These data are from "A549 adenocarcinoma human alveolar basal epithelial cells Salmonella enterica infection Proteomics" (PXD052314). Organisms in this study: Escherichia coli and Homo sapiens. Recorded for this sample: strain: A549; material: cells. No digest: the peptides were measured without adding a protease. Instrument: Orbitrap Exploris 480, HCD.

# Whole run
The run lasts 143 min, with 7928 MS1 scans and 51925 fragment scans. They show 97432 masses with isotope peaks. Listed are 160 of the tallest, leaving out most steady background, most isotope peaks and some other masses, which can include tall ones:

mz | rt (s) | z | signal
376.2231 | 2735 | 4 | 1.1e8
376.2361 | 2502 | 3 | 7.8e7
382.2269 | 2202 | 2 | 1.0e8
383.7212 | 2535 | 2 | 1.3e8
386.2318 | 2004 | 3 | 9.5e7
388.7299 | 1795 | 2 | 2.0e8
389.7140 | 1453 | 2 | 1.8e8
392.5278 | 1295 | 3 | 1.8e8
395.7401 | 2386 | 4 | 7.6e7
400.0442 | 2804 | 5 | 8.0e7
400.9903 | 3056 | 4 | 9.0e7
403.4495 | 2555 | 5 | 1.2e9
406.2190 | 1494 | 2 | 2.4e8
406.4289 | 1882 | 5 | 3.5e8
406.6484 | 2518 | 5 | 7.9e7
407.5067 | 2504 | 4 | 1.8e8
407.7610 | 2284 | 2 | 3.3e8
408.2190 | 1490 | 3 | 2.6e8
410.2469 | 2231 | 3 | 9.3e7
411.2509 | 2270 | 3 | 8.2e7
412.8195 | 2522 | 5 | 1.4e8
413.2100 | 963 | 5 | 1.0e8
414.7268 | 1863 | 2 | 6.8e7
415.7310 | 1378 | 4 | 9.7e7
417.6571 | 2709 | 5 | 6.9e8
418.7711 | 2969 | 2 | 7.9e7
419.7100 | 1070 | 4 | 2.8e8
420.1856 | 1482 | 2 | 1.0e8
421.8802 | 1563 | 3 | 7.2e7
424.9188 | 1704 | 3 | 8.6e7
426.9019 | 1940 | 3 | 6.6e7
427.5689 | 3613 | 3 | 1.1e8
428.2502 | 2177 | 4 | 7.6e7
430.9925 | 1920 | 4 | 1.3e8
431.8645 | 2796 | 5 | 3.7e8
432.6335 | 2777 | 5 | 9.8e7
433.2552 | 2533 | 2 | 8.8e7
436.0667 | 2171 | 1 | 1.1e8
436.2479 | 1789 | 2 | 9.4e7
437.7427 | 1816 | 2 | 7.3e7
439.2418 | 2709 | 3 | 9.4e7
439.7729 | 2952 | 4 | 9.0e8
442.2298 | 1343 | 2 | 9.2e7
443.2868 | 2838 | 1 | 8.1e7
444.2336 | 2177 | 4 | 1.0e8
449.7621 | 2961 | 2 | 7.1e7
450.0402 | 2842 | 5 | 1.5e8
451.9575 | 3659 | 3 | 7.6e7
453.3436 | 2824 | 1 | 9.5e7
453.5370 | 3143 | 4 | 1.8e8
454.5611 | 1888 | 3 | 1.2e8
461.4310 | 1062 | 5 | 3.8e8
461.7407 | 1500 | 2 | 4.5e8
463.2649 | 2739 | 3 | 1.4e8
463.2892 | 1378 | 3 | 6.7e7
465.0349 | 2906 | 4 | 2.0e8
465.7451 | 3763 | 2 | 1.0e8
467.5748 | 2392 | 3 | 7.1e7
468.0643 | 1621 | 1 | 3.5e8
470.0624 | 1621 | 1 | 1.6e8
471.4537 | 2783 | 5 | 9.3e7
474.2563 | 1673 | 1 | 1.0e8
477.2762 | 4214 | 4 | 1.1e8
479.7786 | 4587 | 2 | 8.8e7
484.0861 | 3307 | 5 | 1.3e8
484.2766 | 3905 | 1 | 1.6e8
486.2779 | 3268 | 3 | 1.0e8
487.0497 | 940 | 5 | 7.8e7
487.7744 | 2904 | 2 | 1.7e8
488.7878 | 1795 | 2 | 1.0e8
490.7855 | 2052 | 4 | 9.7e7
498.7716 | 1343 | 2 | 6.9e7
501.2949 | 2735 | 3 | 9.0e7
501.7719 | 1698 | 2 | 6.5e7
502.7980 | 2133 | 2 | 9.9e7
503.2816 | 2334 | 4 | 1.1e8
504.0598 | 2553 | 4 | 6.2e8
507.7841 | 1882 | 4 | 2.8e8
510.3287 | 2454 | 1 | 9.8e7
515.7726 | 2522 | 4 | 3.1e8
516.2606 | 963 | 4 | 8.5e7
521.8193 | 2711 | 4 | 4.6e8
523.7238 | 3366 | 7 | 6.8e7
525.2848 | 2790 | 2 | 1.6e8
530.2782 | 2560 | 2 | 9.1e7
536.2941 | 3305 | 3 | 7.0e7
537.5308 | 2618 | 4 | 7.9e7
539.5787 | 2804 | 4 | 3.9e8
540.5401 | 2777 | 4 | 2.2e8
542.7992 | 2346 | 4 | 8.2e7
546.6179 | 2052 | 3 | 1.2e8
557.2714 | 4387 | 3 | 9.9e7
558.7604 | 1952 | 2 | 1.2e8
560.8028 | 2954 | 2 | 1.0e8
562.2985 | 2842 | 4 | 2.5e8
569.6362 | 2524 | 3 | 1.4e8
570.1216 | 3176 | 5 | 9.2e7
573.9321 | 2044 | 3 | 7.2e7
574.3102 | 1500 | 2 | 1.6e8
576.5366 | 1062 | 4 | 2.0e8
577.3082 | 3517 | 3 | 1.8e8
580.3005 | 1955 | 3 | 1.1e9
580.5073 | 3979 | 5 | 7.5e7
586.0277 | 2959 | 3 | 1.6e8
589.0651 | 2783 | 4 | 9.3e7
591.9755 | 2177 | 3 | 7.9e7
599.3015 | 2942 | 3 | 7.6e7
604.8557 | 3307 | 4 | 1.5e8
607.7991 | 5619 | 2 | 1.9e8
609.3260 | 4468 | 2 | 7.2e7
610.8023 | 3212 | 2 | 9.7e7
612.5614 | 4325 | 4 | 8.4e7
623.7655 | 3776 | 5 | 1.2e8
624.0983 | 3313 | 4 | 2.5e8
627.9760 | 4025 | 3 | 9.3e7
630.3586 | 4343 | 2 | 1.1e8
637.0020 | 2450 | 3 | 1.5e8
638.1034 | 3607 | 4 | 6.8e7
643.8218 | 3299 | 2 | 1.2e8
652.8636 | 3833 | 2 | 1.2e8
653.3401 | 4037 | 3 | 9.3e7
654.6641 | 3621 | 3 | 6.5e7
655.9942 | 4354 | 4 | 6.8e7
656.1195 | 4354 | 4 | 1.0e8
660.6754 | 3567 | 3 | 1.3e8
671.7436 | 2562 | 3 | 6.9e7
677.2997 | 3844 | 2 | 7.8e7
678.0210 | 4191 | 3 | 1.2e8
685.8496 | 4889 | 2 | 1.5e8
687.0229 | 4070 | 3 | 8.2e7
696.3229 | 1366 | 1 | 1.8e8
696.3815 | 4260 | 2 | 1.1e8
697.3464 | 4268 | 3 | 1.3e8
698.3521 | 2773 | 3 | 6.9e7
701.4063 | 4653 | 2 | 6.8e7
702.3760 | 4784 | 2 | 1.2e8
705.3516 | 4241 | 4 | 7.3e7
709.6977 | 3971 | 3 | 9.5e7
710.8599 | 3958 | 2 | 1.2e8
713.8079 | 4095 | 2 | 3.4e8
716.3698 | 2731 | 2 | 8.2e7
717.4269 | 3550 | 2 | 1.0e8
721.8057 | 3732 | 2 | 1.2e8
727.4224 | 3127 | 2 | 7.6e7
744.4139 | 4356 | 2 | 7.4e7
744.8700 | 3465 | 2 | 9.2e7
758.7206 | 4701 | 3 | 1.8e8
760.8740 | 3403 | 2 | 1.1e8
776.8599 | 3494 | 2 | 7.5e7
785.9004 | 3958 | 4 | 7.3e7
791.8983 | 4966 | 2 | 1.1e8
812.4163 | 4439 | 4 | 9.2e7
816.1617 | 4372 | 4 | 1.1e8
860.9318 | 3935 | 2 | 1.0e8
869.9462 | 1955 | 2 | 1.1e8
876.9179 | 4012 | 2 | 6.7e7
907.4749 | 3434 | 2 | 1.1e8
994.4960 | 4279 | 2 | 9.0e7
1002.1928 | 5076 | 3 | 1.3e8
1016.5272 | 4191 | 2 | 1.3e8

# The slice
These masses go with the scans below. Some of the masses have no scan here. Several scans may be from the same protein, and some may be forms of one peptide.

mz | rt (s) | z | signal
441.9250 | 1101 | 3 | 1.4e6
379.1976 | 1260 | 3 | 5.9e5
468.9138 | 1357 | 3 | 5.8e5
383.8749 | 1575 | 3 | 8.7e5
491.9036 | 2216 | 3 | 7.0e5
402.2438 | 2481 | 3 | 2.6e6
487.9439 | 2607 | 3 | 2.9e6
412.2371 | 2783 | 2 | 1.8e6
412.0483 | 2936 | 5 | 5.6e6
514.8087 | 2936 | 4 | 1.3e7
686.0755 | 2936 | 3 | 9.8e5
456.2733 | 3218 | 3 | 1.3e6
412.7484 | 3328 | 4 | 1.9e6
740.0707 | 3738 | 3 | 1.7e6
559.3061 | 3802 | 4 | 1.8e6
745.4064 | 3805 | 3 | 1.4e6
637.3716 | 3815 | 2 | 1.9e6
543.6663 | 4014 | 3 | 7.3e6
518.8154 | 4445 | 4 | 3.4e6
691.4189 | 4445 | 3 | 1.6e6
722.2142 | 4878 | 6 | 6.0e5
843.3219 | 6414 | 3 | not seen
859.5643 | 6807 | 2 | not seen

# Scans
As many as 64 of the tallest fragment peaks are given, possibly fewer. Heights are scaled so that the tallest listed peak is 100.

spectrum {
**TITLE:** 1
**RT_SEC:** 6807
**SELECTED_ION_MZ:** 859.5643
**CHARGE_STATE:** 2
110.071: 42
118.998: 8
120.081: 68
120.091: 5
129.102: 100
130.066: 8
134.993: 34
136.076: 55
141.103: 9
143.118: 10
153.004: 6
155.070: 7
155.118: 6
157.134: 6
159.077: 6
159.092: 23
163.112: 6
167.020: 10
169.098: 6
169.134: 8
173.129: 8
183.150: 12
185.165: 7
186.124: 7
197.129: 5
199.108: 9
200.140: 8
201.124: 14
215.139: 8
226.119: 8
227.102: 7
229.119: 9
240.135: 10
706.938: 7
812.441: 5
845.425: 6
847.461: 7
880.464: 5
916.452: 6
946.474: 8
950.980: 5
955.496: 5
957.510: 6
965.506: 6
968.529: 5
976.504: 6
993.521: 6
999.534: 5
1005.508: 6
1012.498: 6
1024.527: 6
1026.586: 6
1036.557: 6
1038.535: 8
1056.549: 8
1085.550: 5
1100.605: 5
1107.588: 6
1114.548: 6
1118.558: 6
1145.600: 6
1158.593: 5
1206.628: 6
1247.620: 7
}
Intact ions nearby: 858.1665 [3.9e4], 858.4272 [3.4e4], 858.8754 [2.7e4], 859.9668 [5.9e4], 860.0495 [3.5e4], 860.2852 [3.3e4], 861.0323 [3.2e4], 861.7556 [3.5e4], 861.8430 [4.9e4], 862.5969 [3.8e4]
First choice: none found

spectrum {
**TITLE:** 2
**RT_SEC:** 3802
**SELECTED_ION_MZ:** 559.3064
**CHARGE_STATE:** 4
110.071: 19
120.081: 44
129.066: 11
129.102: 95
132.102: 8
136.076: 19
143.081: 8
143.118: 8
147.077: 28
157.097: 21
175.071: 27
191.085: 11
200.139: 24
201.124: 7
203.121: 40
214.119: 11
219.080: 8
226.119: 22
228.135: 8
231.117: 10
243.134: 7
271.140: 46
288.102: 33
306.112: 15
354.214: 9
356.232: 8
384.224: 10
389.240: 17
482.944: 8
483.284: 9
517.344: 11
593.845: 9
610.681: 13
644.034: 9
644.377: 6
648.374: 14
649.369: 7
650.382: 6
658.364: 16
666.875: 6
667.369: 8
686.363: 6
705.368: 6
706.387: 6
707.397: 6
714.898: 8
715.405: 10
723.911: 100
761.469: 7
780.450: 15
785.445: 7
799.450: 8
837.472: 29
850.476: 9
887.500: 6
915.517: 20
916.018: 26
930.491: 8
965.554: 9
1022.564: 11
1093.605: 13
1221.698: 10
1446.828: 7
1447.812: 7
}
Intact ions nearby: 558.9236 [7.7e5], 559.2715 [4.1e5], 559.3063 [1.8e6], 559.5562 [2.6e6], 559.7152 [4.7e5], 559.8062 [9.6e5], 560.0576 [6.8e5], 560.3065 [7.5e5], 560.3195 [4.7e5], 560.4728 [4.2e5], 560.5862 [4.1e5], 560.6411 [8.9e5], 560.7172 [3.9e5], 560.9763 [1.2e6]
First choice: SSMVGVNLPQKAGGFLMKKEL (99%)
From: Phosphoglycerate kinase 1 (PGK1, P00558)
Ions assigned: 723.911 -> y13 2+, 129.102 -> int VG-CO, 271.140 -> int GVN, 120.081 -> imm F, 203.121 -> int MV-CO, 288.102 -> b3-H2O, 837.472 -> y15 2+, 147.077 -> a2, 175.071 -> b2, 916.018 -> y17 2+ M+1, 200.139 -> int KA, 226.119 -> int PQ, 157.097 -> int VG, 915.517 -> y17 2+, 389.240 -> y3, 780.450 -> y14 2+, 306.112 -> b3, 648.374 -> y5, 1093.605 -> y10, 610.681 -> y17 3+, 214.119 -> int VN, 1022.564 -> y9, 129.066 -> int AG, 191.085 -> int SM-CO, 384.224 -> int GVNL, 715.405 -> y13-NH3 2+, 1221.698 -> y11, 231.117 -> int MV, 965.554 -> y8, 483.284 -> y8 2+, 354.214 -> int PQK, 228.135 -> int NL, 132.102 -> y1, 482.944 -> y13 3+, 219.080 -> int SM, 714.898 -> y13-H2O 2+, 243.134 -> y2-H2O, 1446.828 -> y13, 761.469 -> y6, 666.875 -> y12-NH3 2+

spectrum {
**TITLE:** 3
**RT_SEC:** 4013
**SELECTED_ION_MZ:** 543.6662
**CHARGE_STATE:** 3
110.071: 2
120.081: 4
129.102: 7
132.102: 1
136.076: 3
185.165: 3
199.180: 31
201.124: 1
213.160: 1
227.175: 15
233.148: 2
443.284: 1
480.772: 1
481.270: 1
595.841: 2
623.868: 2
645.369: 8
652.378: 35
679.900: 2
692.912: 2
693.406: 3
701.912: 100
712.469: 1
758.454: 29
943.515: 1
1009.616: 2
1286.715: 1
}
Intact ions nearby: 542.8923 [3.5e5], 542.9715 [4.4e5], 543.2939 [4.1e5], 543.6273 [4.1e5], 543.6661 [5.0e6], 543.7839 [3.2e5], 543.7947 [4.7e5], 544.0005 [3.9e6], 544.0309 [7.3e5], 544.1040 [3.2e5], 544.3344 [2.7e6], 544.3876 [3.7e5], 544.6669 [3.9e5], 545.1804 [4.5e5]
First choice: ILVGGYGTRLRPLTL (99%)
From: Mannose-1-phosphate guanylyltransferase catalytic subunit beta (GMPPB, Q9Y5P6)
Ions assigned: 701.912 -> y13 2+, 652.378 -> y12 2+, 199.180 -> a2, 758.454 -> y14 2+, 227.175 -> b2, 136.076 -> imm Y, 185.165 -> int LV-CO, 623.868 -> y11 2+, 1009.616 -> y9-NH3, 233.148 -> y2, 692.912 -> y13-H2O 2+, 1286.715 -> y12-NH3, 443.284 -> y4, 712.469 -> y6, 213.160 -> int LV, 132.102 -> y1

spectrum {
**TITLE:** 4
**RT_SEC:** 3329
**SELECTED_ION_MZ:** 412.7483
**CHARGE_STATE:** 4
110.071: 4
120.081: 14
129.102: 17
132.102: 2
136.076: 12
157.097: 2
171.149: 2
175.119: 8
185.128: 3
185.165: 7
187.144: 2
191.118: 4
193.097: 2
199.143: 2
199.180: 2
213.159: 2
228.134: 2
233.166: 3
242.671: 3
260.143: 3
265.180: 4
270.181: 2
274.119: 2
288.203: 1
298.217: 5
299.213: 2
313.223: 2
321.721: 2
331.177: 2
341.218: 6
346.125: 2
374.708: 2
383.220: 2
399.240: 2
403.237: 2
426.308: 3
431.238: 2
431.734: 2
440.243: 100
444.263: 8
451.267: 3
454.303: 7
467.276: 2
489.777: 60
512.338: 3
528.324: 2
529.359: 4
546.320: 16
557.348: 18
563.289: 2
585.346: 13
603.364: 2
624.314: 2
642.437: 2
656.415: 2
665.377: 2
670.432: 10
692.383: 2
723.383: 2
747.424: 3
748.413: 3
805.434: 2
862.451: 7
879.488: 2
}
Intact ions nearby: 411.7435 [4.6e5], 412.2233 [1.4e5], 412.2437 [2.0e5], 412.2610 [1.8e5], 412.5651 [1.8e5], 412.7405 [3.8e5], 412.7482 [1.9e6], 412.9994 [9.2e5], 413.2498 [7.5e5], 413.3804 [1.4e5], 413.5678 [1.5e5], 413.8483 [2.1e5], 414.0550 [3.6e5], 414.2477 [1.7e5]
First choice: MKALILVGGYGTRLR (99%)
From: Mannose-1-phosphate guanylyltransferase catalytic subunit beta (GMPPB, Q9Y5P6)
Ions assigned: 440.243 -> y8 2+, 489.777 -> y9 2+, 557.348 -> b5, 129.102 -> int VG-CO, 546.320 -> y10 2+, 585.346 -> y5-NH3, 136.076 -> imm Y, 670.432 -> b6, 175.119 -> y1, 444.263 -> b4, 862.451 -> y8-NH3, 185.165 -> int LV-CO, 426.308 -> int KALI, 748.413 -> y6-NH3, 747.424 -> y6-H2O, 260.143 -> b2, 185.128 -> int AL, 383.220 -> y6 2+, 270.181 -> int LVG, 313.223 -> int KAL, 528.324 -> y4-NH3, 331.177 -> b3, 642.437 -> a6, 805.434 -> y7-NH3, 157.097 -> int VG, 431.238 -> y8-H2O 2+, 374.708 -> y6-NH3 2+, 431.734 -> y8-NH3 2+, 213.159 -> int LV, 288.203 -> y2

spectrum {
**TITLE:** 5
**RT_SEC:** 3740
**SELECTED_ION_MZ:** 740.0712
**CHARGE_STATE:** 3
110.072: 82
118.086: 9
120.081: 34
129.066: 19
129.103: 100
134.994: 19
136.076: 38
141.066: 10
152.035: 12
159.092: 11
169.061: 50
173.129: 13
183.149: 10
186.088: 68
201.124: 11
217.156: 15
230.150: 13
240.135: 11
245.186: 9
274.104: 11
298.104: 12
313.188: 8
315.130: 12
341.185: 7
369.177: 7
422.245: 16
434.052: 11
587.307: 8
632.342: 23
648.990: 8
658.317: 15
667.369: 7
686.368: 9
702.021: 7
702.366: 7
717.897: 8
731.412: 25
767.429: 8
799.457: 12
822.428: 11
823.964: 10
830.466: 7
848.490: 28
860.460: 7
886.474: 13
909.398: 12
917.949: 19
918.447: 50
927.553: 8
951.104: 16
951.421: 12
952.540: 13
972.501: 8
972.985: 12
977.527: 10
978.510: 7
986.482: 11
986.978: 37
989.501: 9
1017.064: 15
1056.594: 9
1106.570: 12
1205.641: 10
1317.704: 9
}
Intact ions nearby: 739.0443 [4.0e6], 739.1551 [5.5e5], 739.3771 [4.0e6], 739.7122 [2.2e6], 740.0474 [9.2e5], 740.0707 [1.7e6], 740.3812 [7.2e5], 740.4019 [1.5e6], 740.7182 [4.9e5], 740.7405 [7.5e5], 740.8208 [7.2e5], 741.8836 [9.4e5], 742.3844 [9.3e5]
First choice: GQEGSILVTKVEEPSKYGVVV (99%)
From: Mannose-1-phosphate guanylyltransferase catalytic subunit beta (GMPPB, Q9Y5P6)
Ions assigned: 186.088 -> b2, 169.061 -> b2-NH3, 136.076 -> imm Y, 848.490 -> y8, 632.342 -> int PSKYGV, 1017.064 -> y19 2+, 217.156 -> y2, 952.540 -> y18 2+, 298.104 -> b3-NH3, 1106.570 -> y10, 315.130 -> b3, 274.104 -> int EGS, 1205.641 -> y11, 977.527 -> y9, 823.964 -> y15 2+, 118.086 -> y1, 717.897 -> y13 2+, 313.188 -> int PSK, 767.429 -> y14 2+, 667.369 -> y12 2+, 830.466 -> y8-H2O

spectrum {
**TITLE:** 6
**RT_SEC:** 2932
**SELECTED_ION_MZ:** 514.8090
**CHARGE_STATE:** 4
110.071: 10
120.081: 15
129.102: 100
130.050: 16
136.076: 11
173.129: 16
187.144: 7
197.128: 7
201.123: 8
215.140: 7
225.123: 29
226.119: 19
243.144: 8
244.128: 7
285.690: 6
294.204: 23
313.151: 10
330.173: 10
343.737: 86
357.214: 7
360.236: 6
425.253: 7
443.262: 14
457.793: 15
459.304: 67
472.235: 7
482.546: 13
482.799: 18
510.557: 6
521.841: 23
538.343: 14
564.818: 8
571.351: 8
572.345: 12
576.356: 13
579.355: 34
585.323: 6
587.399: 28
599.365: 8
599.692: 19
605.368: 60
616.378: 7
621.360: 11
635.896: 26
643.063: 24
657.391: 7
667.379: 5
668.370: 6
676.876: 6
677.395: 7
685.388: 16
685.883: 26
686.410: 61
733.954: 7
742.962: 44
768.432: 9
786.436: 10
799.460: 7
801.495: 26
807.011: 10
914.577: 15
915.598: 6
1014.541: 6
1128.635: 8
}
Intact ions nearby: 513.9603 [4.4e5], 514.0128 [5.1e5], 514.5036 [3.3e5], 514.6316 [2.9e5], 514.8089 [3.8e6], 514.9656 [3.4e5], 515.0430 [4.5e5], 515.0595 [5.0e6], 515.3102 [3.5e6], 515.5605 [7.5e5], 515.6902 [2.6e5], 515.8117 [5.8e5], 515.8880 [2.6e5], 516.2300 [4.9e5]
First choice: (+42.01)-SLSNKLTLDKLDVKGKRV (99%)
From: Phosphoglycerate kinase 1 (PGK1, P00558)
Ions assigned: 343.737 -> y6 2+, 459.304 -> y4, 605.368 -> y16 3+, 742.962 -> y13 2+, 579.355 -> y10 2+, 225.123 -> b2-H2O, 587.399 -> y5, 635.896 -> y11 2+, 685.883 -> b12 2+, 801.495 -> y7, 643.063 -> y17 3+, 294.204 -> y5 2+, 521.841 -> y9 2+, 482.799 -> y17 4+ M+1, 130.050 -> b1, 173.129 -> int LS-CO, 685.388 -> b6, 914.577 -> y8, 457.793 -> y8 2+, 443.262 -> int LSNK, 538.343 -> y14 3+, 482.546 -> y17 4+, 576.356 -> y15 3+, 807.011 -> y14 2+, 786.436 -> b7, 768.432 -> b7-H2O, 243.144 -> int NK, 201.123 -> int LS, 657.391 -> a6, 244.128 -> int DK, 733.954 -> y13-H2O 2+, 215.140 -> a2, 357.214 -> int LDK, 799.460 -> b14 2+, 510.557 -> p-NH3 4+, 1014.541 -> b9, 285.690 -> y5-NH3 2+, 676.876 -> b12-H2O 2+, 667.379 -> b6-H2O

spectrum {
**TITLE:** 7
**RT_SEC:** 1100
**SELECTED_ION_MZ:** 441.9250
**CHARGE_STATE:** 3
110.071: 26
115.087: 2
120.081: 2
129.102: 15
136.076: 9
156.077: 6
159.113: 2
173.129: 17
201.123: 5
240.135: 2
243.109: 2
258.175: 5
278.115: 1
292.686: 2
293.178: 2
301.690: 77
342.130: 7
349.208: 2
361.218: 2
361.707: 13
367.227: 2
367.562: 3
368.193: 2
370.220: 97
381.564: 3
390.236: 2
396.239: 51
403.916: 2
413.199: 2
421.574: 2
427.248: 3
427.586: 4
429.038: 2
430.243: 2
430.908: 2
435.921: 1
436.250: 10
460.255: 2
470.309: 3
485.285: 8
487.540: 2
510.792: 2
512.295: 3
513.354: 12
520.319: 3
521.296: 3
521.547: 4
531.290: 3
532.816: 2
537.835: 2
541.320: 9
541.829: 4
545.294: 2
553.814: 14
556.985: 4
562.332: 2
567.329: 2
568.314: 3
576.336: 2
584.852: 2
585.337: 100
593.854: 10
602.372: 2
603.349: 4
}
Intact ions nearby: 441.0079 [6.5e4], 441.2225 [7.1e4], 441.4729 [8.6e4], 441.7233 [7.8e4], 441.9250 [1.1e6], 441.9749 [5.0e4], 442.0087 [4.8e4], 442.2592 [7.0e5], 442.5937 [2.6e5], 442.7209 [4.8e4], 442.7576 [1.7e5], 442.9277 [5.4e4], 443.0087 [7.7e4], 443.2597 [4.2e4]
First choice: TVLRDARIRSH (90%)
From: Mannose-1-phosphate guanylyltransferase catalytic subunit beta (GMPPB, Q9Y5P6)
Ions assigned: 585.337 -> b5, 370.220 -> y6 2+, 110.071 -> imm H, 173.129 -> a2, 553.814 -> y9-NH3 2+, 361.707 -> y6-NH3 2+, 436.250 -> p-NH3 3+, 156.077 -> y1, 201.123 -> b2, 603.349 -> y10-NH3 2+, 512.295 -> y4, 470.309 -> b4, 568.314 -> b5-NH3, 567.329 -> b5-H2O, 562.332 -> y9 2+, 576.336 -> b10-NH3 2+, 243.109 -> y2, 584.852 -> b10 2+, 532.816 -> b9-NH3 2+, 361.218 -> y6-H2O 2+, 435.921 -> p-H2O 3+

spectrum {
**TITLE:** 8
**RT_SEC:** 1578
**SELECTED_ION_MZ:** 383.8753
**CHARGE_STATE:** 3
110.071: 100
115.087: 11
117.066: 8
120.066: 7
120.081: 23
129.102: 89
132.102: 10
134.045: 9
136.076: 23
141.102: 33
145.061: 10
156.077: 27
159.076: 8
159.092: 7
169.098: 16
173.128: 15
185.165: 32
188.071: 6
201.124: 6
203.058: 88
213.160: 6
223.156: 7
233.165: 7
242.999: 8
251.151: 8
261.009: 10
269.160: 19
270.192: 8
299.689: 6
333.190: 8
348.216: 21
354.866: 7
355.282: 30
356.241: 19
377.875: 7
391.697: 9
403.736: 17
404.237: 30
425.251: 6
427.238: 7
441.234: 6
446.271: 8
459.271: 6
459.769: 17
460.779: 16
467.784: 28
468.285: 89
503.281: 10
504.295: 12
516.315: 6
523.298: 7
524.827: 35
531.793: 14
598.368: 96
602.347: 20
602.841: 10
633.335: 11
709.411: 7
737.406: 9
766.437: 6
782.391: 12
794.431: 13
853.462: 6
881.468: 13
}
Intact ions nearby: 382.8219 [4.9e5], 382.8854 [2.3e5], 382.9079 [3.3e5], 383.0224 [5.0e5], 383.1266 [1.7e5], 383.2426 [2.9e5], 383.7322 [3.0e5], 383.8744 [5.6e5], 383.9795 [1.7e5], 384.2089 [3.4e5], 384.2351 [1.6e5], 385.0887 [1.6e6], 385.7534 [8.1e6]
First choice: SGSHRSLGVHL (98%)
From: ADP-ribosylation factor GTPase-activating protein 3 (ARFGAP3, Q9NP61)
Ions assigned: 110.071 -> imm H, 269.160 -> y2, 459.769 -> y8 2+, 531.793 -> y10 2+, 881.468 -> b9, 782.391 -> b8, 132.102 -> y1, 503.281 -> y9 2+, 145.061 -> b2, 391.697 -> b8 2+, 251.151 -> y2-H2O, 117.066 -> a2, 354.866 -> y10 3+, 377.875 -> p-H2O 3+, 425.251 -> y4, 441.234 -> b9 2+, 853.462 -> a9

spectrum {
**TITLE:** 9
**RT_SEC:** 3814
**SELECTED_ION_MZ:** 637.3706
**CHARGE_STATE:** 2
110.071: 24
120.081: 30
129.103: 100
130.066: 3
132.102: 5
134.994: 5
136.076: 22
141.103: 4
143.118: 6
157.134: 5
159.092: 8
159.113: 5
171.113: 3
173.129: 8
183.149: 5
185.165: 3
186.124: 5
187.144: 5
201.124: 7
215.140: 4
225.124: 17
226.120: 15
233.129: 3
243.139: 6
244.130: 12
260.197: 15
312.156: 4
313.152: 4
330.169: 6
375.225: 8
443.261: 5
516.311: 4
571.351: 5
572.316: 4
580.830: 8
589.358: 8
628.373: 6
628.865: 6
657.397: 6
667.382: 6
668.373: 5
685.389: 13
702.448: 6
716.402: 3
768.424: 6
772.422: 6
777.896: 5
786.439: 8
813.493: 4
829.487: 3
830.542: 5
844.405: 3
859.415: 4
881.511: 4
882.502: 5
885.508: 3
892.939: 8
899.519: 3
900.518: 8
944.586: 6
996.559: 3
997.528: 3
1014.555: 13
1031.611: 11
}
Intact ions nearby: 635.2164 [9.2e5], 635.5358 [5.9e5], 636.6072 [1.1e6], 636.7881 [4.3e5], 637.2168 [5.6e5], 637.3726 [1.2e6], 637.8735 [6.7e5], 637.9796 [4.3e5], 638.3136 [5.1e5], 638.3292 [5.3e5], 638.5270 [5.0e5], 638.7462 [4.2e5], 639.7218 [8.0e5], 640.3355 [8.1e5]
Against scan 6, the neutral mass is about 782.48 Da lighter. The peaks in common include that scan's b6, b7 and b9. Moved by the same mass: scan 6's y8 to 132.102 (y1 here).
First choice: (+42.01)-SLSNKLTLDKL (99%)
From: Phosphoglycerate kinase 1 (PGK1, P00558)
Ions assigned: 225.124 -> b2-H2O, 260.197 -> y2, 1014.555 -> b9, 685.389 -> b6, 1031.611 -> y9, 786.439 -> b7, 589.358 -> y5, 375.225 -> y3, 330.169 -> b3, 243.139 -> b2, 702.448 -> y6, 628.865 -> p-NH3 2+, 944.586 -> y8, 768.424 -> b7-H2O, 628.373 -> p-H2O 2+, 657.397 -> a6, 667.382 -> b6-H2O, 132.102 -> y1, 882.502 -> b8-NH3, 830.542 -> y7, 571.351 -> y5-H2O, 668.373 -> b6-NH3, 443.261 -> int LSNK, 312.156 -> b3-H2O, 516.311 -> y9 2+, 215.140 -> a2, 881.511 -> b8-H2O, 899.519 -> b8, 997.528 -> b9-NH3

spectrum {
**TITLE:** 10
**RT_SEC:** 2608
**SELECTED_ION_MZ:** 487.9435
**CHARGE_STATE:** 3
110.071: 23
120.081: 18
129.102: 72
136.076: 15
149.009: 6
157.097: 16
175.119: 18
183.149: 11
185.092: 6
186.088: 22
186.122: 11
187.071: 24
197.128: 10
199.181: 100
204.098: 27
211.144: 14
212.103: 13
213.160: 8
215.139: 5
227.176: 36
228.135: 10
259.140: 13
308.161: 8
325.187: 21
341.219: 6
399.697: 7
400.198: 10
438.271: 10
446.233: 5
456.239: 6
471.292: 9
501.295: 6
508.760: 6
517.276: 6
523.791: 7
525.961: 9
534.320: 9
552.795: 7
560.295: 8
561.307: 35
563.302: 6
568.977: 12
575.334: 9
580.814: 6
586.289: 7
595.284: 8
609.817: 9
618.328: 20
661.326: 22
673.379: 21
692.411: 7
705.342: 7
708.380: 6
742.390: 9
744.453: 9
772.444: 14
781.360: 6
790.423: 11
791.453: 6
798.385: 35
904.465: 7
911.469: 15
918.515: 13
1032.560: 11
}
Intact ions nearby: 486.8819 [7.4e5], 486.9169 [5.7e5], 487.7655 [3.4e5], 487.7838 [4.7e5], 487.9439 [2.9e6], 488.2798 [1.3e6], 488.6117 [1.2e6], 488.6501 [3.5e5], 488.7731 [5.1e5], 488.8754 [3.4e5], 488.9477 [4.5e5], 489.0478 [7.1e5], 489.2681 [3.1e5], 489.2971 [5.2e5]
First choice: LLNPLLHGSAGGKQG (99%)
From: Ribonucleoprotein PTB-binding 1 (RAVER1, Q8IY67)
Ions assigned: 199.181 -> a2, 227.176 -> b2, 561.307 -> y12 2+, 798.385 -> y9, 204.098 -> y2, 187.071 -> y2-NH3, 110.071 -> imm H, 186.088 -> y2-H2O, 661.326 -> y8, 325.187 -> int LNP, 618.328 -> y13 2+, 911.469 -> y10, 211.144 -> int PL, 259.140 -> y6 2+, 212.103 -> int NP, 183.149 -> int PL-CO, 186.122 -> int GK, 228.135 -> int LN, 438.271 -> b4, 609.817 -> y13-NH3 2+, 552.795 -> y12-NH3 2+, 399.697 -> y9 2+, 586.289 -> y7-H2O, 341.219 -> b3, 781.360 -> y9-NH3, 517.276 -> y6, 456.239 -> y10 2+, 446.233 -> y5

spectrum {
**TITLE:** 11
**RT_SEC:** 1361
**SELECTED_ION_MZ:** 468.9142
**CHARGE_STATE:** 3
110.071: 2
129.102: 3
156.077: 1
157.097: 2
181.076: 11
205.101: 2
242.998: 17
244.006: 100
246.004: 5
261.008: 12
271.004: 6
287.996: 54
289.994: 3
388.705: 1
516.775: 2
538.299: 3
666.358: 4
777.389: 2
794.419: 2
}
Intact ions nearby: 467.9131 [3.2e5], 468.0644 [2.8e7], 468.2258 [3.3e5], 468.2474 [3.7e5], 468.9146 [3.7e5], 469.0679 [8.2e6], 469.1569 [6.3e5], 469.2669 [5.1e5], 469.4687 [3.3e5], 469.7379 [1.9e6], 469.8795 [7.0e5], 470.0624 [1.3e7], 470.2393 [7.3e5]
First choice: IMGAPGSGKGTVSSR (25%)
From: GTP:AMP phosphotransferase AK3, mitochondrial (AK3, Q9UIJ7), if the peptide is right
Ions assigned: 516.775 -> y11 2+

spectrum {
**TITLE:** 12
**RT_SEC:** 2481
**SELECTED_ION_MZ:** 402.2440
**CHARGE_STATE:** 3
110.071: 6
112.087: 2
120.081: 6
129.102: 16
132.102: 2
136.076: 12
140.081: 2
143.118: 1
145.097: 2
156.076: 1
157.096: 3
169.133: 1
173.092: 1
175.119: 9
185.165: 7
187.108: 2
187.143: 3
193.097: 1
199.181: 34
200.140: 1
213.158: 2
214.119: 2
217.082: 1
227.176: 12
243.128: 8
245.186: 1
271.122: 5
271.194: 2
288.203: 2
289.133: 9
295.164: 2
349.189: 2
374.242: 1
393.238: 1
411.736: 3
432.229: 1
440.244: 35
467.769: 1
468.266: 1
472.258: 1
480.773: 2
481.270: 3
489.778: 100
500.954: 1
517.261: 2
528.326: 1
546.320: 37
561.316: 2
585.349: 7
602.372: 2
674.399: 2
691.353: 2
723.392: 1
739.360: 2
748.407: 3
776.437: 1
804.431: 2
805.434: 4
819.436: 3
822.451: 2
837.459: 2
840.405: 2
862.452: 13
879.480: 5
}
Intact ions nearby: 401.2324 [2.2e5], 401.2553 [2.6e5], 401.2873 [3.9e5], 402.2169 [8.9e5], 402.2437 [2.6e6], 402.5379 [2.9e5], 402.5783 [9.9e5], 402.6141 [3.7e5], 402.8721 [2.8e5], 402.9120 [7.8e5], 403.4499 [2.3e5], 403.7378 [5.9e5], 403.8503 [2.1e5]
Relative to scan 3, this peptide measures about 424.27 Da lighter. The peaks in common include that scan's b2. Shifted by that mass, divided by the ion's charge: that scan's y6 to 288.203 (y2 here), y11 2+ to 411.736 (y7 2+ here), y12 2+ to 440.244 (y8 2+ here), y13 2+ to 489.778 (y9 2+ here), y14 2+ to 546.320 (y10 2+ here).
First choice: ILVGGYGTRLR (99%)
From: Mannose-1-phosphate guanylyltransferase catalytic subunit beta (GMPPB, Q9Y5P6)
Ions assigned: 489.778 -> y9 2+, 546.320 -> y10 2+, 440.244 -> y8 2+, 199.181 -> a2, 129.102 -> int VG-CO, 862.452 -> y8-NH3, 227.176 -> b2, 136.076 -> imm Y, 175.119 -> y1, 185.165 -> int LV-CO, 879.480 -> y8, 805.434 -> y7-NH3, 748.407 -> y6-NH3, 411.736 -> y7 2+, 157.096 -> int VG, 822.451 -> y7, 288.203 -> y2, 214.119 -> int VGG, 602.372 -> y5, 112.087 -> imm R-NH3, 480.773 -> y9-H2O 2+, 213.158 -> int LV, 528.326 -> y4-NH3

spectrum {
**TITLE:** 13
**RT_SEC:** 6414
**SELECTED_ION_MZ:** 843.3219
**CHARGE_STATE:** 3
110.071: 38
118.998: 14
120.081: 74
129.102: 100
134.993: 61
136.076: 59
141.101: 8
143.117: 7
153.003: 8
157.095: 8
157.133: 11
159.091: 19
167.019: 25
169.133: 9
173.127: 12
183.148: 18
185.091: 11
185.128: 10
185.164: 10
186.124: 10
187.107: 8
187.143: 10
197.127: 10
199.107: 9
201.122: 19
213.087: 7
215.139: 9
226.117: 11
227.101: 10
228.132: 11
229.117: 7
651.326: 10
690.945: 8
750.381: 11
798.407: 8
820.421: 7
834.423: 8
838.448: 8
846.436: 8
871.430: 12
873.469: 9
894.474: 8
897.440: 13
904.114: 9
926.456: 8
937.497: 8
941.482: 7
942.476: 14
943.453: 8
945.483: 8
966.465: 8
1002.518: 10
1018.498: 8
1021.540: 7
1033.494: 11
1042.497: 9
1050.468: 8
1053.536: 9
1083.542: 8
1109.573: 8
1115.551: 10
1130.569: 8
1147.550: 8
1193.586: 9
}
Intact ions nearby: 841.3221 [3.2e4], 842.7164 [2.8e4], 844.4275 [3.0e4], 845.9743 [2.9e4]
First choice: no peptide assigned

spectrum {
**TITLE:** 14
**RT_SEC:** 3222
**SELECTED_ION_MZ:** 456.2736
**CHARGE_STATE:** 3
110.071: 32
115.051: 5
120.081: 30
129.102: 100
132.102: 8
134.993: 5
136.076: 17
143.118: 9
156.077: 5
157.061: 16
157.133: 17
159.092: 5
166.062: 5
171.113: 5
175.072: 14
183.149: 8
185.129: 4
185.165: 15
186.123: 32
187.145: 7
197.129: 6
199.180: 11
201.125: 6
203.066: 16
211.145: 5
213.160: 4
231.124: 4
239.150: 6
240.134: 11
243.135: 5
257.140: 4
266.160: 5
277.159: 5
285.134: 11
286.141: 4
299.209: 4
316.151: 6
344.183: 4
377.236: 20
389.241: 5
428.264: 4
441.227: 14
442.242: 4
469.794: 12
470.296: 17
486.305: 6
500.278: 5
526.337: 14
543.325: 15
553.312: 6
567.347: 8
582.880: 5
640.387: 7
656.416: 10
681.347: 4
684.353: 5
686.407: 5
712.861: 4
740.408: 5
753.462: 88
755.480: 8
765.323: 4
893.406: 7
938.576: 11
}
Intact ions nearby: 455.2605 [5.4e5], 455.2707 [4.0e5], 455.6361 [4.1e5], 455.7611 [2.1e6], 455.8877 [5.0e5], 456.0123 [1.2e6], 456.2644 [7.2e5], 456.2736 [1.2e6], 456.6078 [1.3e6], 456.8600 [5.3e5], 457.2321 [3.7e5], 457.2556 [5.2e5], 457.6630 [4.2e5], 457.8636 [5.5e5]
First choice: SDLLGKPLGPRTL (99%)
From: Ribonucleoprotein PTB-binding 1 (RAVER1, Q8IY67)
Ions assigned: 753.462 -> y7, 186.123 -> y3-H2O 2+, 377.236 -> y7 2+, 203.066 -> b2, 543.325 -> y5, 175.072 -> a2, 526.337 -> y10 2+, 469.794 -> y9 2+, 938.576 -> y9, 656.416 -> y6, 132.102 -> y1, 640.387 -> y12 2+, 316.151 -> b3, 486.305 -> y4, 582.880 -> y11 2+, 299.209 -> int LGK

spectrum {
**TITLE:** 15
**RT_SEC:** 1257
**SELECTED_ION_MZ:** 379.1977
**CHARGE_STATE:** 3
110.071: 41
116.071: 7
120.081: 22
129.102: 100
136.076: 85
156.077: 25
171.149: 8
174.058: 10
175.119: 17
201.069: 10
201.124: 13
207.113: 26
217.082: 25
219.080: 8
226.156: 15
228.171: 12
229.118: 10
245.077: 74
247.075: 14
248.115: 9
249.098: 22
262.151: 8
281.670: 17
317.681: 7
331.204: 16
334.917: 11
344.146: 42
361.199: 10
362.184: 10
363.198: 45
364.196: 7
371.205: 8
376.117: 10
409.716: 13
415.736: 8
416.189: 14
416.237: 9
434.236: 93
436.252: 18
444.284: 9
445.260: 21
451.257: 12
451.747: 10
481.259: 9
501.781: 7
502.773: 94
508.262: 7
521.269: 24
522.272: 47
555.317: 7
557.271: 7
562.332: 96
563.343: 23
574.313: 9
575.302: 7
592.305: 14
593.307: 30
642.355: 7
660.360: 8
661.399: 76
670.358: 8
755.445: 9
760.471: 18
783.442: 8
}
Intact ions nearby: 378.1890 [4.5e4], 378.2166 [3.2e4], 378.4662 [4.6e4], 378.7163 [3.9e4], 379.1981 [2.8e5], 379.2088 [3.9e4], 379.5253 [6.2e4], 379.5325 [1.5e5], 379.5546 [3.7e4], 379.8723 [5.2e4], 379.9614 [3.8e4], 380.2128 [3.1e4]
First choice: MDEVVKATSR (99%)
From: Phosphoglycerate kinase 1 (PGK1, P00558)
Ions assigned: 562.332 -> y5, 502.773 -> y9 2+, 434.236 -> y4, 661.399 -> y6, 363.198 -> y3, 344.146 -> int DEV, 445.260 -> y8 2+, 760.471 -> y7, 436.252 -> y8-H2O 2+, 281.670 -> y5 2+, 175.119 -> y1, 331.204 -> y6 2+, 247.075 -> b2, 376.117 -> b3, 219.080 -> a2, 262.151 -> y2

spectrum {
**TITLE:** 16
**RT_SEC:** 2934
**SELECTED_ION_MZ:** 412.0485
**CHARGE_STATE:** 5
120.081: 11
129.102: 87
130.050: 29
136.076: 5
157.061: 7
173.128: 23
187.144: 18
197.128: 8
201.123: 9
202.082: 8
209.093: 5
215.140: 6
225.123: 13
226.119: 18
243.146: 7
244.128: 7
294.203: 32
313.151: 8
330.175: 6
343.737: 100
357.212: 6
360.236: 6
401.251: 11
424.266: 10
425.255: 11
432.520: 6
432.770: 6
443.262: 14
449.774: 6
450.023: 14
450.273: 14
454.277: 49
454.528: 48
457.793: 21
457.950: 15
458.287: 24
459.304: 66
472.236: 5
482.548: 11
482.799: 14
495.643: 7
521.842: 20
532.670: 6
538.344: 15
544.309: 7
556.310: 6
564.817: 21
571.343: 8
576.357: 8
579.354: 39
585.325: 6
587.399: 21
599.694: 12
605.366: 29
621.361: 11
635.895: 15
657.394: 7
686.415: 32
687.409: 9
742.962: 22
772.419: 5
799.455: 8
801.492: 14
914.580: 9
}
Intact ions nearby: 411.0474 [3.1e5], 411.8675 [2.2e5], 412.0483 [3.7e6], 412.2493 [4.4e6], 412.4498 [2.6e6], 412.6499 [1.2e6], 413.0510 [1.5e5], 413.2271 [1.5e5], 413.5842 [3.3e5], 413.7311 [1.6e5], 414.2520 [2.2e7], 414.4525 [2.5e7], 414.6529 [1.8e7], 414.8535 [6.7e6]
Same neutral mass as scan 6, in a different charge state and at about the same time. Shared peaks include scan 6's y8 2+, y9 2+, y10 2+, y11 2+, y13 2+, y14 3+, y15 3+ and y16 3+.
First choice: (+42.01)-SLSNKLTLDKLDVKGKRV (99%)
From: Phosphoglycerate kinase 1 (PGK1, P00558)
Ions assigned: 343.737 -> y6 2+, 459.304 -> y4, 579.354 -> y10 2+, 294.203 -> y5 2+, 686.415 -> y12 2+, 605.366 -> y16 3+, 130.050 -> b1, 458.287 -> y12 3+ M+1, 173.128 -> int LS-CO, 742.962 -> y13 2+, 587.399 -> y5, 457.793 -> y8 2+, 521.842 -> y9 2+, 538.344 -> y14 3+, 457.950 -> y12 3+, 635.895 -> y11 2+, 443.262 -> int LSNK, 801.492 -> y7, 225.123 -> b2-H2O, 401.251 -> y7 2+, 424.266 -> y11 3+, 201.123 -> int LS, 914.580 -> y8, 202.082 -> int SN, 576.357 -> y15 3+, 799.455 -> b14 2+, 244.128 -> int DK, 495.643 -> y13 3+, 243.146 -> int NK, 330.175 -> int SNK, 215.140 -> a2, 357.212 -> int LDK

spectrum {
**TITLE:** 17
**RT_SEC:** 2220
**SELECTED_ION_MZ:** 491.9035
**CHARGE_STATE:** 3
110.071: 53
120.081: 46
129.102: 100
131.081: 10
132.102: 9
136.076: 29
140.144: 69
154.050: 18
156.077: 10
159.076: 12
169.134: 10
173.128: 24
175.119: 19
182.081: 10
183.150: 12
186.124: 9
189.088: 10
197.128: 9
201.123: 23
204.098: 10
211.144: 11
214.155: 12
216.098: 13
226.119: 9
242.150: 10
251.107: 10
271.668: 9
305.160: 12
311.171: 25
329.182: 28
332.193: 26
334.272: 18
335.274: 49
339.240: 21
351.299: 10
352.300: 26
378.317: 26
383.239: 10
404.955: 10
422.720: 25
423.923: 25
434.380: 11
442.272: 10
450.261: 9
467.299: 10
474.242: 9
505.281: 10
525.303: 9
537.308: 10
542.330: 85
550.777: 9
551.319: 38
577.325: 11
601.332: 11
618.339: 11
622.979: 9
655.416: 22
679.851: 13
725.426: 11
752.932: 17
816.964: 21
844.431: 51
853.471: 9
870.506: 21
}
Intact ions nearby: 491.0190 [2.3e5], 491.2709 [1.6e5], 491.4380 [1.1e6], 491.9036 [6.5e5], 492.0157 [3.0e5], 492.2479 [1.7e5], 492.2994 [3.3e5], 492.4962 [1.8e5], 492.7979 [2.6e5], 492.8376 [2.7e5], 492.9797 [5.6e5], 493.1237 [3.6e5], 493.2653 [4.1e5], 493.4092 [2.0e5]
First choice: ASENDLPEWKER (65%)
From: Ran-specific GTPase-activating protein (RANBP1, P43487), if the peptide is right
Ions assigned: 844.431 -> y6, 422.720 -> y6 2+, 175.119 -> y1, 159.076 -> b2, 618.339 -> y4, 131.081 -> a2

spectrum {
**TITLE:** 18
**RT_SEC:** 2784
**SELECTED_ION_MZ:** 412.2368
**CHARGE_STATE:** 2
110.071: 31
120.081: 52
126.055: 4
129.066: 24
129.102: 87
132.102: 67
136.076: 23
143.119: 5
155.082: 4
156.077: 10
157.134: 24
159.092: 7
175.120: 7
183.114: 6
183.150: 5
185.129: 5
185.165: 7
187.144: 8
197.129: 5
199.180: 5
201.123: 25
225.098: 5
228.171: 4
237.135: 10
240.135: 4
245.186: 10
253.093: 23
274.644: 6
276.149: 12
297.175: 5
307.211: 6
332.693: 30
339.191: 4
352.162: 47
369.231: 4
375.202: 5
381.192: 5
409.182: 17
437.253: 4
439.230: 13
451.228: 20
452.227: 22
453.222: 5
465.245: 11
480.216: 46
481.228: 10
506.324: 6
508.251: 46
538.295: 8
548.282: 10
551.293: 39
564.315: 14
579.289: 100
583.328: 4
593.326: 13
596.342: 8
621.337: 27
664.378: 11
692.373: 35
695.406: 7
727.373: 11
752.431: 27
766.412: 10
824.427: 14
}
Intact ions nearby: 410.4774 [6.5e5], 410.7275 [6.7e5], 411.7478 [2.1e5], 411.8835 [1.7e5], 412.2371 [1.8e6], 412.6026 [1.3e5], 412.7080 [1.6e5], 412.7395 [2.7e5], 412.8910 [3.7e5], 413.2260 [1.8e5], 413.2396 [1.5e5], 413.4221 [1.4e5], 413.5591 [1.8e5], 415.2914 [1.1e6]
First choice: AGVDHVIL (99%)
From: Mannose-1-phosphate guanylyltransferase catalytic subunit beta (GMPPB, Q9Y5P6)
Ions assigned: 579.289 -> b6, 132.102 -> y1, 352.162 -> int VDH, 480.216 -> b5, 551.293 -> a6, 692.373 -> b7, 110.071 -> imm H, 752.431 -> y7, 129.066 -> b2, 452.227 -> a5, 451.228 -> int VDHV, 409.182 -> int GVDH, 465.245 -> int DHVI, 664.378 -> a7, 245.186 -> y2, 596.342 -> y5, 695.406 -> y6

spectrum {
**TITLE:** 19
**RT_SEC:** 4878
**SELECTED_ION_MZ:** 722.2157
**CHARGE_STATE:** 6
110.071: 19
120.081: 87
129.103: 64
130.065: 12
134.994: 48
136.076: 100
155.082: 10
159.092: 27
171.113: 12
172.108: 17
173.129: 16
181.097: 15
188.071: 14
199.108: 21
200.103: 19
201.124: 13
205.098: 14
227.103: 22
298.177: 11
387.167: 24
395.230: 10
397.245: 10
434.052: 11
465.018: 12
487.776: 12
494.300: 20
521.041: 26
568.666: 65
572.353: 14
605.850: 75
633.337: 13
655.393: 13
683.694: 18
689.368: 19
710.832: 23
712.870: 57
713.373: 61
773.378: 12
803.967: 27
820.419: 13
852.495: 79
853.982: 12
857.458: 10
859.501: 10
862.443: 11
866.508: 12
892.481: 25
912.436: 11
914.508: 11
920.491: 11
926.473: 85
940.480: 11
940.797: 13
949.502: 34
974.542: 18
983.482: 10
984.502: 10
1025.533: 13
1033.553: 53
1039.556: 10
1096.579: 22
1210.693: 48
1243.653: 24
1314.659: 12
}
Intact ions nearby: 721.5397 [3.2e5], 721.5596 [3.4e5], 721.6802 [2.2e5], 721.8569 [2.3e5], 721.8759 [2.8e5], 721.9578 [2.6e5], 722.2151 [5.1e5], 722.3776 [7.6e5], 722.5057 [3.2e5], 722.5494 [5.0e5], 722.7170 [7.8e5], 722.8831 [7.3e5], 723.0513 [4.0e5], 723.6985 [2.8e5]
First choice: no peptide assigned

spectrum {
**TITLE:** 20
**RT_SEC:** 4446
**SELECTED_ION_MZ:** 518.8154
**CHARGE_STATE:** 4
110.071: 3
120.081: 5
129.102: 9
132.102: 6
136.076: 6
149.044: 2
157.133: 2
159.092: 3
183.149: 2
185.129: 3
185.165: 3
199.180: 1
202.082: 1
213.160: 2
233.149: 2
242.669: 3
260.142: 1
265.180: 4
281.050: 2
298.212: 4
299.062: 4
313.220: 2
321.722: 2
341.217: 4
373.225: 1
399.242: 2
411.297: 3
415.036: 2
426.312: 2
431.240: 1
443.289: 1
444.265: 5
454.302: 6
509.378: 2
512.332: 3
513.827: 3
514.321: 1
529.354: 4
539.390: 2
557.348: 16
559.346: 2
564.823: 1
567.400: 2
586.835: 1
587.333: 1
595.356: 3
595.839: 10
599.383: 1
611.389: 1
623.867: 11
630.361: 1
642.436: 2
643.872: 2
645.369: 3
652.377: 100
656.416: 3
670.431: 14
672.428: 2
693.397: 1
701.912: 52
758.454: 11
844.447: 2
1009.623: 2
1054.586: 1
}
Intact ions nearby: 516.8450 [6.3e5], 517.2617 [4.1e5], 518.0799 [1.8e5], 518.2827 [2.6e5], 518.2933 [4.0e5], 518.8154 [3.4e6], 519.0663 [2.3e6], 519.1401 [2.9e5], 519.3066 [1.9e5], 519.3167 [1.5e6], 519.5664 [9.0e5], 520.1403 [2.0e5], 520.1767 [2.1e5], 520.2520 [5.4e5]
Relative to scan 4, this peptide measures about 424.27 Da heavier. Recurring here: that scan's b2, b4, b5 and b6. Shifted by that mass, divided by the ion's charge: scan 4's y1 to 599.383 (y5 here), y6 2+ to 595.356 (y10 2+ here), y8 2+ to 652.377 (y12 2+ here), y9 2+ to 701.912 (y13 2+ here), y10 2+ to 758.454 (y14 2+ here).
First choice: MKALILVGGYGTRLRPLTL (99%)
From: Mannose-1-phosphate guanylyltransferase catalytic subunit beta (GMPPB, Q9Y5P6)
Ions assigned: 652.377 -> y12 2+, 701.912 -> y13 2+, 557.348 -> b5, 670.431 -> b6, 623.867 -> y11 2+, 758.454 -> y14 2+, 136.076 -> imm Y, 132.102 -> y1, 444.265 -> b4, 298.212 -> int ALI, 529.354 -> a5, 185.165 -> int LV-CO, 513.827 -> y9 2+, 595.356 -> y10 2+, 185.129 -> int AL, 411.297 -> int ALIL, 1009.623 -> y9-NH3, 233.149 -> y2, 642.436 -> a6, 213.160 -> int LV, 157.133 -> int AL-CO, 599.383 -> y5, 443.289 -> y4, 260.142 -> b2, 693.397 -> y13-NH3 2+

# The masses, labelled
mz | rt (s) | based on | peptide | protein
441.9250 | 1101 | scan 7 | TVLRDARIRSH | GMPPB
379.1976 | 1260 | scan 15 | MDEVVKATSR | PGK1
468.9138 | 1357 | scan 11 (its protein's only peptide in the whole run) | IMGAPGSGKGTVSSR (only a guess) | AK3, if the peptide is right (rests on one peptide)
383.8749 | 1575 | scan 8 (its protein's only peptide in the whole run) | SGSHRSLGVHL | ARFGAP3 (rests on one peptide)
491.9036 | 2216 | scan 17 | ASENDLPEWKER (uncertain) | RANBP1, if the peptide is right
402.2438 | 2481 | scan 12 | ILVGGYGTRLR | GMPPB
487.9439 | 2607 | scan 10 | LLNPLLHGSAGGKQG | RAVER1
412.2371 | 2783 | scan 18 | AGVDHVIL | GMPPB
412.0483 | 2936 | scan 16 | (+42.01)-SLSNKLTLDKLDVKGKRV | PGK1
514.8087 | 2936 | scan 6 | (+42.01)-SLSNKLTLDKLDVKGKRV | PGK1
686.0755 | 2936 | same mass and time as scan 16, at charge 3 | (+42.01)-SLSNKLTLDKLDVKGKRV | PGK1
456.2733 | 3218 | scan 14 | SDLLGKPLGPRTL | RAVER1
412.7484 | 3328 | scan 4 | MKALILVGGYGTRLR | GMPPB
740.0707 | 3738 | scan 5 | GQEGSILVTKVEEPSKYGVVV | GMPPB
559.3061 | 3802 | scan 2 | SSMVGVNLPQKAGGFLMKKEL | PGK1
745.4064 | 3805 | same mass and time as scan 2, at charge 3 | SSMVGVNLPQKAGGFLMKKEL | PGK1
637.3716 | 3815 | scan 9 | (+42.01)-SLSNKLTLDKL | PGK1
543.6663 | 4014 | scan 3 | ILVGGYGTRLRPLTL | GMPPB
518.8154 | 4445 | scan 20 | MKALILVGGYGTRLRPLTL | GMPPB
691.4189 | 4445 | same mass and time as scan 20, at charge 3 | MKALILVGGYGTRLRPLTL | GMPPB
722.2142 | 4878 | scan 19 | unknown | -
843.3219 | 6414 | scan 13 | unknown | -
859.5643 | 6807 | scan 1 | unknown | -

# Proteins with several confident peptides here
- Scans 2, 6, 9, 15 and 16: 4 peptides of Phosphoglycerate kinase 1 (PGK1, P00558). These scans cover residues 2-19, 174-194 and 356-365 of its 417 residues.
- Scans 3, 4, 5, 7, 12, 18 and 20: 7 peptides of Mannose-1-phosphate guanylyltransferase catalytic subunit beta (GMPPB, Q9Y5P6). These scans cover residues 1-19, 44-51, 128-148 and 290-300 of its 360 residues.
- Scans 10 and 14: 2 peptides of Ribonucleoprotein PTB-binding 1 (RAVER1, Q8IY67). These scans cover residues 191-203 and 346-360 of its 606 residues.